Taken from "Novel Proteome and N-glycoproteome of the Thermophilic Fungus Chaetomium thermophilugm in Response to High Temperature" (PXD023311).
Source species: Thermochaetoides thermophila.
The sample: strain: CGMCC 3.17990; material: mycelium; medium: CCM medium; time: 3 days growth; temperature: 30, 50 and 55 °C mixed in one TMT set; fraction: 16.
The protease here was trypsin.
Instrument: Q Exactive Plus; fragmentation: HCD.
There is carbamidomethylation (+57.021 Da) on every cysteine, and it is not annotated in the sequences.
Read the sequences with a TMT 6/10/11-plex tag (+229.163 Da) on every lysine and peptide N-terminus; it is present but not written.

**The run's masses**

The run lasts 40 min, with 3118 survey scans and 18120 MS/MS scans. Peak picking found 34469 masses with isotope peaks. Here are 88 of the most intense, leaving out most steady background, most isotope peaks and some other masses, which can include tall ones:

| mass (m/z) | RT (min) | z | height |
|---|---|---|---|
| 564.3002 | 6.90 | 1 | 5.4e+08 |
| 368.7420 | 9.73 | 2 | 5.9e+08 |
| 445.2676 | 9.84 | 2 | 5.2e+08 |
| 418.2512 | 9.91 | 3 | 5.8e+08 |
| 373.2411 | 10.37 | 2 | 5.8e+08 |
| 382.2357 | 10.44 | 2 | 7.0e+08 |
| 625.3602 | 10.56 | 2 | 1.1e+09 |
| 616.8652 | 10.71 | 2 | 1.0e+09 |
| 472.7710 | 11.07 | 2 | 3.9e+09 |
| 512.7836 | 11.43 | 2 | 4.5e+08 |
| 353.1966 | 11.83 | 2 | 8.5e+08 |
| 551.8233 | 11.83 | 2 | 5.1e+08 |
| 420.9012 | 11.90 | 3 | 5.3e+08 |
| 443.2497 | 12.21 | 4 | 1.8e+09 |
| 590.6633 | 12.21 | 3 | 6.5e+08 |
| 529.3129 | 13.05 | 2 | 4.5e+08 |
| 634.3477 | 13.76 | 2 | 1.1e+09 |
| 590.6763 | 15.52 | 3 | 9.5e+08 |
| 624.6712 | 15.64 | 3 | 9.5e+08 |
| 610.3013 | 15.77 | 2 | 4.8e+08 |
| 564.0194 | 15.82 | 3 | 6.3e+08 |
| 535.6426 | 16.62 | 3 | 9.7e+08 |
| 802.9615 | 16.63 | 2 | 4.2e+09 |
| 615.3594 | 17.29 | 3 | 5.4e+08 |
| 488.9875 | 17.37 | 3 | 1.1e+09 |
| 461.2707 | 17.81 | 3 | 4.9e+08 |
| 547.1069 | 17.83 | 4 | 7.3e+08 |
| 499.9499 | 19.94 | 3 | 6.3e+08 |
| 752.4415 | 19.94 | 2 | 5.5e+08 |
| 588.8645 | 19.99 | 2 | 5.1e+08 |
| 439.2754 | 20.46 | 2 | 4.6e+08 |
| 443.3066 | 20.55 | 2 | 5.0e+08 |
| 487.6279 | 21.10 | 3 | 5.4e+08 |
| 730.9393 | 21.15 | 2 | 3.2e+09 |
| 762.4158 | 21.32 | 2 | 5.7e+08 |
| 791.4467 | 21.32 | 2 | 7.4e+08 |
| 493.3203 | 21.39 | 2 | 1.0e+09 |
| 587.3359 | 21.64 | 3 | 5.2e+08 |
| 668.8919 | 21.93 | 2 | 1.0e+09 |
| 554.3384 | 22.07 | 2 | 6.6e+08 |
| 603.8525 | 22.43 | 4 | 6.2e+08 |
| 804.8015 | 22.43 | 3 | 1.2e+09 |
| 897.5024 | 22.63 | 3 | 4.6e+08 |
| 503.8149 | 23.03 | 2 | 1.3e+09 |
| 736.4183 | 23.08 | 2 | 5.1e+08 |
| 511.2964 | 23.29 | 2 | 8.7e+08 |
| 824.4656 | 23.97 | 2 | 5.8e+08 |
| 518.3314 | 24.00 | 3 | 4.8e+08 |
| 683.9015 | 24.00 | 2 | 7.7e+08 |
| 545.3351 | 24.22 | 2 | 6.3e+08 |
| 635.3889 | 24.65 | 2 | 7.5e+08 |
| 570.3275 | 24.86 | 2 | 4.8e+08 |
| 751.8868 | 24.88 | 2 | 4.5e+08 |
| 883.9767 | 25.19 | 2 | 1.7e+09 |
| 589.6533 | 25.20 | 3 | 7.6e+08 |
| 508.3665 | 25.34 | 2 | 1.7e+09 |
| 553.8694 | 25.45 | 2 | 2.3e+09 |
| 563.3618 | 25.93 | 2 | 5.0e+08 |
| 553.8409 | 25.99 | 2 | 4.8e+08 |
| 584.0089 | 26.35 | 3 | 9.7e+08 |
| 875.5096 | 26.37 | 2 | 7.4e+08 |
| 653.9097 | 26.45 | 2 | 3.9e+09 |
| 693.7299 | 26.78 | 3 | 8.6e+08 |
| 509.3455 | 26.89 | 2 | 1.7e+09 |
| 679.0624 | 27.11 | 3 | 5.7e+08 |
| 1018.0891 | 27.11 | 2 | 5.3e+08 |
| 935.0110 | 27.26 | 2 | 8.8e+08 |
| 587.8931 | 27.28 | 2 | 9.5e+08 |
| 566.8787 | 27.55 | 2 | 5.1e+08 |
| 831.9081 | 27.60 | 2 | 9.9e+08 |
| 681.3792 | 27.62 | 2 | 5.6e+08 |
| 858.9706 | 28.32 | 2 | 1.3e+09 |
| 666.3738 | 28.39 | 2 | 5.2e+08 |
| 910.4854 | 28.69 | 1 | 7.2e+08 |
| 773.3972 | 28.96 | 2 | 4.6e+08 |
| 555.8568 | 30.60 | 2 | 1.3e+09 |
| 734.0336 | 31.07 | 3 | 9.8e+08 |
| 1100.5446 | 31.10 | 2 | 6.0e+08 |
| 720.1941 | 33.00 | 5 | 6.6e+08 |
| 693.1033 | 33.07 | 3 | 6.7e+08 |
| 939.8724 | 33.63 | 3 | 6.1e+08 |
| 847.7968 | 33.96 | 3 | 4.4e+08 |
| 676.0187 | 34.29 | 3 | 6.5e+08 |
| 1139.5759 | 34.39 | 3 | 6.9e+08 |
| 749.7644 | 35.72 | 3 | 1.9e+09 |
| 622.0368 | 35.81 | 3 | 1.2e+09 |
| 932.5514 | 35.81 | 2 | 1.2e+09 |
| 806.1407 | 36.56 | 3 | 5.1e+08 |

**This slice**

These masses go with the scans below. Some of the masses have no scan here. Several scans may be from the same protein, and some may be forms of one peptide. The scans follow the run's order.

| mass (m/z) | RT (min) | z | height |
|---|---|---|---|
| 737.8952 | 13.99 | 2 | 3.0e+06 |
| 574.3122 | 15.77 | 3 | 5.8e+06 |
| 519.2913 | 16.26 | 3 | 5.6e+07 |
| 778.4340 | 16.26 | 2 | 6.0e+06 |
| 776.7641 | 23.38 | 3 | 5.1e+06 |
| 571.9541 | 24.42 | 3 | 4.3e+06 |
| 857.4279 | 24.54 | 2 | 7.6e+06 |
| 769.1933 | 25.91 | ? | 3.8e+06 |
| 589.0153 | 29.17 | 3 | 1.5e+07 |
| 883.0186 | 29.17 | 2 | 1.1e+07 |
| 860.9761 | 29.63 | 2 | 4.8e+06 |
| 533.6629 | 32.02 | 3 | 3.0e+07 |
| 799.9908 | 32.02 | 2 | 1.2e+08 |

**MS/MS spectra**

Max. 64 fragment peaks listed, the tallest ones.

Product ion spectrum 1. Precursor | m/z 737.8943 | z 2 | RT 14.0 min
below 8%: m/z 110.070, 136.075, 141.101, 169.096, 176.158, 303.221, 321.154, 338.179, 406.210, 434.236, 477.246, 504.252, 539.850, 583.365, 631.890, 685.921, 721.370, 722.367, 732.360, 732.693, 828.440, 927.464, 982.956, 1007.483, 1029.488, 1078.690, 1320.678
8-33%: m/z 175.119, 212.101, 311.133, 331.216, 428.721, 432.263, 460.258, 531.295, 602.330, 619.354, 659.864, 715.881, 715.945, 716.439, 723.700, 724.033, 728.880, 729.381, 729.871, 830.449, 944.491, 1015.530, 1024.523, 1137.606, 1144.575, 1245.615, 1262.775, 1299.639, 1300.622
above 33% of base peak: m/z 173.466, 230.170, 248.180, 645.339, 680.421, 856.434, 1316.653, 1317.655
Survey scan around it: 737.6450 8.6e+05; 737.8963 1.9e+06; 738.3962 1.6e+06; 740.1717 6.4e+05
Best hit: TEANPNPALYR (confident)
From: 60S ribosomal protein L20 (CTHT_0056900, G0SCE2, Chaetomium thermophilum)
Fragment annotation: immonium Y at 136.075 | y1 at 175.119 | intact tag at 230.170 | a1 at 303.221 | y2-NH3 at 321.154 | b1 at 331.216 | y2 at 338.179 | a2 at 432.263 | y3-NH3 at 434.236 | b2 at 460.258 | b3 at 531.295 | y5-NH3 at 602.330 | y5 at 619.354 | b4 at 645.339 | precursor-NH3 2+ at 729.381 | a6 at 828.440 | y7 at 830.449 | b6 at 856.434 | y8-NH3 at 927.464 | y8 at 944.491 | y9 at 1015.530 | b8 at 1024.523 | b9 at 1137.606 | y10 at 1144.575

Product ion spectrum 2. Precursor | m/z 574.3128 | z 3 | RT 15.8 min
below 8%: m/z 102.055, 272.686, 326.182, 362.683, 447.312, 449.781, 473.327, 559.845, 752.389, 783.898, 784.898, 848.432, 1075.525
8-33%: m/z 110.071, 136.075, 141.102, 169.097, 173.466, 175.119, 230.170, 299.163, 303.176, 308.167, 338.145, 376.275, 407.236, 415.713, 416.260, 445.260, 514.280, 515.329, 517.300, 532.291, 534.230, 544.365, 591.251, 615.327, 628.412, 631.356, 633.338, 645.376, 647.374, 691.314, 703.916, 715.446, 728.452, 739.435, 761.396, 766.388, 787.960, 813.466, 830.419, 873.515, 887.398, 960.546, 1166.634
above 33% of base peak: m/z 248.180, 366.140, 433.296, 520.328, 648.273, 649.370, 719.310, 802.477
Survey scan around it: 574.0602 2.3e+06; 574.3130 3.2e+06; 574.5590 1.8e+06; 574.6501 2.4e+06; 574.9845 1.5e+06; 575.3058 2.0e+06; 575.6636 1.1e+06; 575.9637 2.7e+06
Best hit: SQSTQSASSLVLQR (fairly confident)
From: Mating factor A secretion protein STE6-like protein (CTHT_0025690, G0S617, Chaetomium thermophilum)
Fragment annotation: y1 at 175.119 | intact tag at 230.170 | y2 at 303.176 | y3 at 416.260 | b2 at 445.260 | b3-H2O at 514.280 | y4 at 515.329 | b3 at 532.291 | b4-H2O at 615.327 | y5 at 628.412 | b4 at 633.338 | y6 at 715.446 | b5 at 761.396 | y7 at 802.477 | b6-H2O at 830.419 | b6 at 848.432 | y8 at 873.515 | y9 at 960.546 | b9-H2O at 1075.525

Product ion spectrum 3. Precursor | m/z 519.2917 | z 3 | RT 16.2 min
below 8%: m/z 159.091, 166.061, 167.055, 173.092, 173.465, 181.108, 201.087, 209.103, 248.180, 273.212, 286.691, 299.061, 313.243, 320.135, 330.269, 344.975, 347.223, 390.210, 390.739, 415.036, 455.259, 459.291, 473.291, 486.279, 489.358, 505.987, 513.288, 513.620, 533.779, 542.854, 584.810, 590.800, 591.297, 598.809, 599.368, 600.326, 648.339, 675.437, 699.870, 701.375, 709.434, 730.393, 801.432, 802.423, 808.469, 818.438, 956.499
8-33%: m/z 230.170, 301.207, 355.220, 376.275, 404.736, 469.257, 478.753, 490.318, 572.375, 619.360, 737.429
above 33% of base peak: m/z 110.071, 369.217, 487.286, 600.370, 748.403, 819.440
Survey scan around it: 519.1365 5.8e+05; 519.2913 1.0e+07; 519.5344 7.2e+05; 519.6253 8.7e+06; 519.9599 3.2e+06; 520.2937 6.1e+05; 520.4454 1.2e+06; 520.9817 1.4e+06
Best hit: AWIHAEENK (confident)
From: Core Histone H2A/H2B/H3 domain-containing protein (CTHT_0022520, G0S4E4, Chaetomium thermophilum)
Fragment annotation: immonium H at 110.071 | immonium W at 159.091 | internal-AE-CO at 173.092 | internal-HA-CO at 181.108 | internal-AE at 201.087 | internal-HA at 209.103 | intact tag at 230.170 | a1 at 273.212 | b1 at 301.207 | b4 2+ at 369.217 | y1 at 376.275 | b5 2+ at 404.736 | a2 at 459.291 | b6 2+ at 469.257 | y2-NH3 at 473.291 | y6 2+ at 478.753 | b2 at 487.286 | y2 at 490.318 | precursor-H2O 3+ at 513.288 | precursor-NH3 3+ at 513.620 | b7 2+ at 533.779 | a3 at 572.375 | b8 2+ at 590.800 | b3 at 600.370 | y3 at 619.360 | a4 at 709.434 | y4-H2O at 730.393 | b4 at 737.429 | y4 at 748.403 | y5-H2O at 801.432 | b5 at 808.469 | y5 at 819.440 | y6 at 956.499

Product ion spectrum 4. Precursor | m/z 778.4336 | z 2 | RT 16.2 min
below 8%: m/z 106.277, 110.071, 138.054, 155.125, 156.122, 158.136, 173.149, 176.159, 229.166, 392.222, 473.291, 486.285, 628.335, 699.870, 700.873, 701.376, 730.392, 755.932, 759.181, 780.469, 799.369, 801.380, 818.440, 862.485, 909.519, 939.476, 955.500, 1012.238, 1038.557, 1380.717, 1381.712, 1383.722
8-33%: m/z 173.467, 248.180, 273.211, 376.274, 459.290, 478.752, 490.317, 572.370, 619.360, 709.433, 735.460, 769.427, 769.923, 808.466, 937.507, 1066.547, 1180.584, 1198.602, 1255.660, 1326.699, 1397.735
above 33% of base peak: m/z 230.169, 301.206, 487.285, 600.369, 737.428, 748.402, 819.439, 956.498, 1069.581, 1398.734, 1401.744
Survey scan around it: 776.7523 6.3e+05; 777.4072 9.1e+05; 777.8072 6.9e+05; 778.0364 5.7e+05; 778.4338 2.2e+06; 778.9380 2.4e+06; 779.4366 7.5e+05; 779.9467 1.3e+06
Same neutral mass as scan 3, at another charge and at about the same time. The peaks in common include that scan's b5, y1, y2, y3, y4, y5, y6 and y6 2+.
Best hit: AWIHAEENK (confident)
From: Core Histone H2A/H2B/H3 domain-containing protein (CTHT_0022520, G0S4E4, Chaetomium thermophilum)
Fragment annotation: immonium H at 110.071 | intact tag at 230.169 | a1 at 273.211 | b1 at 301.206 | y1 at 376.274 | a2 at 459.290 | y2-NH3 at 473.291 | y6 2+ at 478.752 | b2 at 487.285 | y2 at 490.317 | a3 at 572.370 | b3 at 600.369 | y3 at 619.360 | y8 2+ at 628.335 | a4 at 709.433 | y4-H2O at 730.392 | b4 at 737.428 | y4 at 748.402 | precursor-H2O 2+ at 769.427 | precursor-NH3 2+ at 769.923 | a5 at 780.469 | b5 at 808.466 | y5 at 819.439 | b6 at 937.507 | y6-NH3 at 939.476 | y6 at 956.498 | a7 at 1038.557 | b7 at 1066.547 | y7 at 1069.581 | b8 at 1180.584 | y8 at 1255.660

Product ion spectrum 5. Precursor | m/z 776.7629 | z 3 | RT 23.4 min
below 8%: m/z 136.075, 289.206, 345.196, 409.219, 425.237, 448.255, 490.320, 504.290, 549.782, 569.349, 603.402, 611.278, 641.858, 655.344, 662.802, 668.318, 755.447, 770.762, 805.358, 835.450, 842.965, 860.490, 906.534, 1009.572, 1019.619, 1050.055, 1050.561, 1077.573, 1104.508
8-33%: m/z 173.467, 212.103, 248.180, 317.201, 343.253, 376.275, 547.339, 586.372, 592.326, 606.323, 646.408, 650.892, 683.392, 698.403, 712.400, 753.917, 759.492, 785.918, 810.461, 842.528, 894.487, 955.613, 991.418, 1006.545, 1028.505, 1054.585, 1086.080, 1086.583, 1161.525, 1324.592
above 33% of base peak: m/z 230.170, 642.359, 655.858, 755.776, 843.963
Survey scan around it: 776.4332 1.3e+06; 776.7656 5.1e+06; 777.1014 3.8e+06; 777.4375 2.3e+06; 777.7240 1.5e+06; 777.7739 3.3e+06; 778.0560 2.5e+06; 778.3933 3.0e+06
Best hit: SPIDPSSDEGIRLENLK (fairly confident)
From: Mating factor A secretion protein STE6-like protein (CTHT_0025690, G0S617, Chaetomium thermophilum)
Fragment annotation: intact tag at 230.170 | a1 at 289.206 | b1 at 317.201 | y1 at 376.275 | y8 2+ at 586.372 | y3 at 603.402 | b4 at 642.359 | y9 2+ at 650.892 | precursor-H2O 3+ at 770.762 | y13-NH3 2+ at 835.450 | y13 2+ at 843.963 | y16 2+ at 1006.545 | b8 at 1028.505

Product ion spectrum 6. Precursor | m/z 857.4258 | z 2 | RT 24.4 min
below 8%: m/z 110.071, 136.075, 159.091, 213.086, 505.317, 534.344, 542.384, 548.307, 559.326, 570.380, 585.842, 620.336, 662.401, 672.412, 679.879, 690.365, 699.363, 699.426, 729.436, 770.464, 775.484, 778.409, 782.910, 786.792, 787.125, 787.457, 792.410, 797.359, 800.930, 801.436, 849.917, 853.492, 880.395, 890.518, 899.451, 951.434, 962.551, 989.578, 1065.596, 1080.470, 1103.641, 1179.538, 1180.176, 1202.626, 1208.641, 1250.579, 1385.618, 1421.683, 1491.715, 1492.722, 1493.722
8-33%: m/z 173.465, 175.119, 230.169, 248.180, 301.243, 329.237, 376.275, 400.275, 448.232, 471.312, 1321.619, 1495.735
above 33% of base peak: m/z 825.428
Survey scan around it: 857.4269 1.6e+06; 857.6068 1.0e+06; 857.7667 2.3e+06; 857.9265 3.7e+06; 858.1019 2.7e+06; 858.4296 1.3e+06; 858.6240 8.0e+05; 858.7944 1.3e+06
Best hit: VAAVEAM(ox)YADMAAR (confident)
From: 60S ribosomal protein L20 (CTHT_0056900, G0SCE2, Chaetomium thermophilum)
Fragment annotation: immonium Y at 136.075 | y1 at 175.119 | intact tag at 230.169 | a1 at 301.243 | b1 at 329.237 | b2 at 400.275 | y4 at 448.232 | b3 at 471.312 | a4 at 542.384 | b4 at 570.380 | b5 at 699.426 | b6 at 770.464 | y7 at 797.359 | precursor-CH4SO 2+ at 825.428 | b7-CH4SO at 853.492 | y8-CH4SO at 880.395 | y9-CH4SO at 951.434 | y10-CH4SO at 1080.470 | y11-CH4SO at 1179.538 | b10-CH4SO at 1202.626 | y12-CH4SO at 1250.579 | y13-CH4SO at 1321.619 | y13 at 1385.618

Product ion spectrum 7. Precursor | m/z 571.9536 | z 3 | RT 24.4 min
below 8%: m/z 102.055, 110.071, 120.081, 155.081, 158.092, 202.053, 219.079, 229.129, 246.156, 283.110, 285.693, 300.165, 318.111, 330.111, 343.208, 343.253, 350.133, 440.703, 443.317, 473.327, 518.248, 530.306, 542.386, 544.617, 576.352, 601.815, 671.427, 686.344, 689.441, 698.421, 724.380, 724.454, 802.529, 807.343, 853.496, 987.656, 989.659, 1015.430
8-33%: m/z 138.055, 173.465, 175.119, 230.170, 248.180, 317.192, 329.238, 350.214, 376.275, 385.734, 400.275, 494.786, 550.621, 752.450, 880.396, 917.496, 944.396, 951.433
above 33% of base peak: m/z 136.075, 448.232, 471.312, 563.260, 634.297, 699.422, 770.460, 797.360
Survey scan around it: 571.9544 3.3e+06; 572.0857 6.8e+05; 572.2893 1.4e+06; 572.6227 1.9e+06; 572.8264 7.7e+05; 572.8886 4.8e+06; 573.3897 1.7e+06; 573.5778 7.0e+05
Same neutral mass as scan 6, in a different charge state and at about the same time. Recurring here: that scan's b1, b2, b3, b5, b6, y1, y4 and y7.
Best hit: VAAVEAM(ox)YADMAAR (confident)
From: 60S ribosomal protein L20 (CTHT_0056900, G0SCE2, Chaetomium thermophilum)
Fragment annotation: immonium E at 102.055 | immonium Y at 136.075 | y1-NH3 at 158.092 | y1 at 175.119 | internal-AM(ox) at 219.079 | y2-NH3 at 229.129 | intact tag at 230.170 | y2 at 246.156 | y3-NH3 at 300.165 | y3 at 317.192 | internal-ADM at 318.111 | b1 at 329.238 | internal-YAD at 350.133 | b2 at 400.275 | a3 at 443.317 | y4 at 448.232 | b3 at 471.312 | precursor-CH4SO 3+ at 550.621 | y5 at 563.260 | y6 at 634.297 | a5 at 671.427 | b5 at 699.422 | b6-H2O at 752.450 | b6 at 770.460 | y7 at 797.360 | b7-CH4SO at 853.496 | y8-CH4SO at 880.396 | b7 at 917.496 | y8 at 944.396 | y9-CH4SO at 951.433 | y9 at 1015.430

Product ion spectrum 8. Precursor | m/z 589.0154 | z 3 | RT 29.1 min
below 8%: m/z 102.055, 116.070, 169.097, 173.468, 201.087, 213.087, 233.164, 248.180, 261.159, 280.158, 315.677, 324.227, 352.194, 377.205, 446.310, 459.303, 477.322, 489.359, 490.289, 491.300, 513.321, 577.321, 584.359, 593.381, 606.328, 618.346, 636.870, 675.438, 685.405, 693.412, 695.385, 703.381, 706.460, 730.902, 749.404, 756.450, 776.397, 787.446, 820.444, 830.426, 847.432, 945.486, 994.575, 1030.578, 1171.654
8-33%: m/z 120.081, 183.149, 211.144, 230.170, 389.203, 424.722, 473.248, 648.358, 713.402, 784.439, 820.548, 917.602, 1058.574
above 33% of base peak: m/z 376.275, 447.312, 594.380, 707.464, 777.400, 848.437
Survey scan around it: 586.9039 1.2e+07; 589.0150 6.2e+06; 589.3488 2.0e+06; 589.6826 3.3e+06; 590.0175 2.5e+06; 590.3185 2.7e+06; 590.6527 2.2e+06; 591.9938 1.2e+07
Best hit: M(ox)ISAEAPILFAK (confident)
From: Core Histone H2A/H2B/H3 domain-containing protein (CTHT_0022520, G0S4E4, Chaetomium thermophilum)
Fragment annotation: immonium E at 102.055 | immonium F at 120.081 | internal-AP at 169.097 | internal-PI-CO at 183.149 | internal-AE at 201.087 | internal-PI at 211.144 | intact tag at 230.170 | internal-LF-CO at 233.164 | internal-LF at 261.159 | internal-PIL at 324.227 | y1 at 376.275 | b1 at 377.205 | y2 at 447.312 | y6 2+ at 459.303 | b2 at 490.289 | b3-CH4SO at 513.321 | b3 at 577.321 | b4-CH4SO at 584.359 | y3 at 594.380 | b4 at 648.358 | y4 at 707.464 | b5-CH4SO at 713.402 | a5 at 749.404 | b5 at 777.400 | b6-CH4SO at 784.439 | a6 at 820.444 | y5 at 820.548 | b6-H2O at 830.426 | b6 at 848.437 | y6 at 917.602 | b7 at 945.486 | b8-CH4SO at 994.575 | a8 at 1030.578 | b8 at 1058.574 | b9 at 1171.654

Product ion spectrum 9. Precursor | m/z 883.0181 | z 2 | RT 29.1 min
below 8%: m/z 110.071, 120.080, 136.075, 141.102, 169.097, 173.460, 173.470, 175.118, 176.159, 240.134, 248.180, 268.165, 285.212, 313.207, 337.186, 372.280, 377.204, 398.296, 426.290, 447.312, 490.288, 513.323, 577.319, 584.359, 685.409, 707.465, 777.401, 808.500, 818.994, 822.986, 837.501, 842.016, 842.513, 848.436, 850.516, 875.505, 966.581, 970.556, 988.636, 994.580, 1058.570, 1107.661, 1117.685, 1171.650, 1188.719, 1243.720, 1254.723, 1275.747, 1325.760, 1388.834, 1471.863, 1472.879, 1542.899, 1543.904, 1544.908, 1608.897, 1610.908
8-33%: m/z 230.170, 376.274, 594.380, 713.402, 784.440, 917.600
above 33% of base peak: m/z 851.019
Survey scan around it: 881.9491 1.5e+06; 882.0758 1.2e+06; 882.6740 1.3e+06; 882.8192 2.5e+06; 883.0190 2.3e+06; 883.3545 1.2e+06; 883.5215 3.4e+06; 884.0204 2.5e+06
Same neutral mass as scan 8, in a different charge state and at about the same time. Recurring here: scan 8's b6, b8, b9, y1, y2, y3, y4 and y6.
Best hit: M(ox)ISAEAPILFAK (confident)
From: Core Histone H2A/H2B/H3 domain-containing protein (CTHT_0022520, G0S4E4, Chaetomium thermophilum)
Fragment annotation: immonium F at 120.080 | intact tag at 230.170 | y1 at 376.274 | b1 at 377.204 | b2-CH4SO at 426.290 | y2 at 447.312 | b2 at 490.288 | b3-CH4SO at 513.323 | b3 at 577.319 | b4-CH4SO at 584.359 | y3 at 594.380 | y4 at 707.465 | b5-CH4SO at 713.402 | b5 at 777.401 | b6-CH4SO at 784.440 | b6 at 848.436 | precursor-CH4SO 2+ at 851.019 | y6 at 917.600 | y7 at 988.636 | b8-CH4SO at 994.580 | b8 at 1058.570 | b9-CH4SO at 1107.661 | y8 at 1117.685 | b9 at 1171.650 | y9 at 1188.719 | b10-CH4SO at 1254.723 | y10 at 1275.747 | b11-CH4SO at 1325.760 | y11 at 1388.834

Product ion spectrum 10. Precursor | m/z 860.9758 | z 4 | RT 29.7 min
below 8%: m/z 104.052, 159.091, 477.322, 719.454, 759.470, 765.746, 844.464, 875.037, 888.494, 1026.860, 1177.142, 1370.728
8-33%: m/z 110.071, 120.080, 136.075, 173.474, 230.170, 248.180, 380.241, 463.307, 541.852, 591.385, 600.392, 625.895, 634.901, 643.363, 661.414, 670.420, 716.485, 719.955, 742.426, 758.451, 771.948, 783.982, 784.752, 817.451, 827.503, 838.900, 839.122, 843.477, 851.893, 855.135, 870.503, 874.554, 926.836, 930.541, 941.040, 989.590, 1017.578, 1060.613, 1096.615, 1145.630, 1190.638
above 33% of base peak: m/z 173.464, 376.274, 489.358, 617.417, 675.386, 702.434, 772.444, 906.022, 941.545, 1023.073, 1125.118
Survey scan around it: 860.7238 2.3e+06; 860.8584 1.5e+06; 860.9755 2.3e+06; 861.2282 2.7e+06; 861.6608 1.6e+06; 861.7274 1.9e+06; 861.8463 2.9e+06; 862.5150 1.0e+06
Best hit: NGLEVTSGAQKPVAAYFGMADGTVQIK via the M+1 peak (confident)
From: Ribose-5-phosphate isomerase (CTHT_0031680, G0S4N8, Chaetomium thermophilum)
Fragment annotation: immonium M at 104.052 | immonium F at 120.080 | immonium Y at 136.075 | intact tag at 230.170 | y1 at 376.274 | y2 at 489.358 | y3-NH3 at 600.392 | y3 at 617.417 | b4 at 643.363 | y4 at 716.485 | b5 at 742.426 | b11 2+ at 772.444 | b6 at 843.477 | b13 2+ at 870.503 | y6 at 874.554 | b14 2+ at 906.022 | b15 2+ at 941.545 | y7 at 989.590 | b16 2+ at 1023.073 | y8 at 1060.613 | b17 2+ at 1096.615 | b18 2+ at 1125.118 | b19 2+ at 1190.638

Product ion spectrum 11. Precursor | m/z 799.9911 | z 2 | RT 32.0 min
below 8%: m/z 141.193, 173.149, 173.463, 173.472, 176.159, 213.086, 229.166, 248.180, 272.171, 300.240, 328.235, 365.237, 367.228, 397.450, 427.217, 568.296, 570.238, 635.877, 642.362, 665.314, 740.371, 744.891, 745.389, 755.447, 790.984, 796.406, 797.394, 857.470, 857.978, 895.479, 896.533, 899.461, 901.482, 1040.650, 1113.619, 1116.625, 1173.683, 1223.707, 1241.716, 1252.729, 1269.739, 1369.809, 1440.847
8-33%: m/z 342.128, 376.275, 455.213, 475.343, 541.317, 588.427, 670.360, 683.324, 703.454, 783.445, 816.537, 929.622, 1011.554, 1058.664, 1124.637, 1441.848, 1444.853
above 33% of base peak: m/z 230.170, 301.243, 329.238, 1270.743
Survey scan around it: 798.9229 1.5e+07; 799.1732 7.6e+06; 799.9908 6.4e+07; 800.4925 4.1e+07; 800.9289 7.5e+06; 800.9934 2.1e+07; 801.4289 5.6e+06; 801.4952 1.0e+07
Best hit: VPDEIIDIVK (confident)
From: Sm domain-containing protein (CTHT_0032950, G0S5H2, Chaetomium thermophilum)
Fragment annotation: internal-PD at 213.086 | intact tag at 230.170 | a1 at 301.243 | b1 at 329.238 | internal-PDE at 342.128 | y1 at 376.275 | internal-PDEI at 455.213 | y2 at 475.343 | b3 at 541.317 | internal-PDEII at 568.296 | y3 at 588.427 | y9 2+ at 635.877 | a4 at 642.362 | b4 at 670.360 | internal-PDEIID at 683.324 | y4 at 703.454 | a5 at 755.447 | b5 at 783.445 | precursor-H2O 2+ at 790.984 | y5 at 816.537 | b6 at 896.533 | y6 at 929.622 | b7 at 1011.554 | y7-H2O at 1040.650 | y7 at 1058.664 | b8 at 1124.637 | y8 at 1173.683 | b9 at 1223.707 | y9-H2O at 1252.729 | y9 at 1270.743

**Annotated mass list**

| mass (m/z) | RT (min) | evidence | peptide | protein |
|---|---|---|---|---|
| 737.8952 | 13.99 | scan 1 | TEANPNPALYR | 60S ribosomal protein L20 (G0SCE2) |
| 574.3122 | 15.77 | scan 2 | SQSTQSASSLVLQR | Mating factor A secretion protein STE6-like protein (G0S617) |
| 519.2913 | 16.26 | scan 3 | AWIHAEENK | Core Histone H2A/H2B/H3 domain-containing protein (G0S4E4) |
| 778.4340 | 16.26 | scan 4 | AWIHAEENK | Core Histone H2A/H2B/H3 domain-containing protein (G0S4E4) |
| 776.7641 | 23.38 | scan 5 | SPIDPSSDEGIRLENLK | Mating factor A secretion protein STE6-like protein (G0S617) |
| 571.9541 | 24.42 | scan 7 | VAAVEAM(ox)YADMAAR | 60S ribosomal protein L20 (G0SCE2) |
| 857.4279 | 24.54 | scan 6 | VAAVEAM(ox)YADMAAR | 60S ribosomal protein L20 (G0SCE2) |
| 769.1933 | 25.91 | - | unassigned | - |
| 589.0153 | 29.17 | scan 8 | M(ox)ISAEAPILFAK | Core Histone H2A/H2B/H3 domain-containing protein (G0S4E4) |
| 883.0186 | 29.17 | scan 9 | M(ox)ISAEAPILFAK | Core Histone H2A/H2B/H3 domain-containing protein (G0S4E4) |
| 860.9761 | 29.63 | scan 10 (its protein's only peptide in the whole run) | NGLEVTSGAQKPVAAYFGMADGTVQIK via the M+1 peak | Ribose-5-phosphate isomerase (G0S4N8) (rests on one peptide) |
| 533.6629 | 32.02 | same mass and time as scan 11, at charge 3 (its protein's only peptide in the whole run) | VPDEIIDIVK | Sm domain-containing protein (G0S5H2) (rests on one peptide) |
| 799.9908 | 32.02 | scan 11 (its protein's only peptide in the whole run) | VPDEIIDIVK | Sm domain-containing protein (G0S5H2) (rests on one peptide) |

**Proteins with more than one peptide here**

- Scans 1, 6 and 7: 2 peptides of 60S ribosomal protein L20 (CTHT_0056900, G0SCE2, Chaetomium thermophilum). These scans cover residues 16-26 and 100-113 of its 174 residues.
- Scans 2 and 5: 2 peptides of Mating factor A secretion protein STE6-like protein (CTHT_0025690, G0S617, Chaetomium thermophilum). These scans cover residues 419-435 and 739-752 of its 1351 residues.
- Scans 3, 4, 8 and 9: 2 peptides of Core Histone H2A/H2B/H3 domain-containing protein (CTHT_0022520, G0S4E4, Chaetomium thermophilum). These scans cover residues 103-114 and 127-135 of its 321 residues.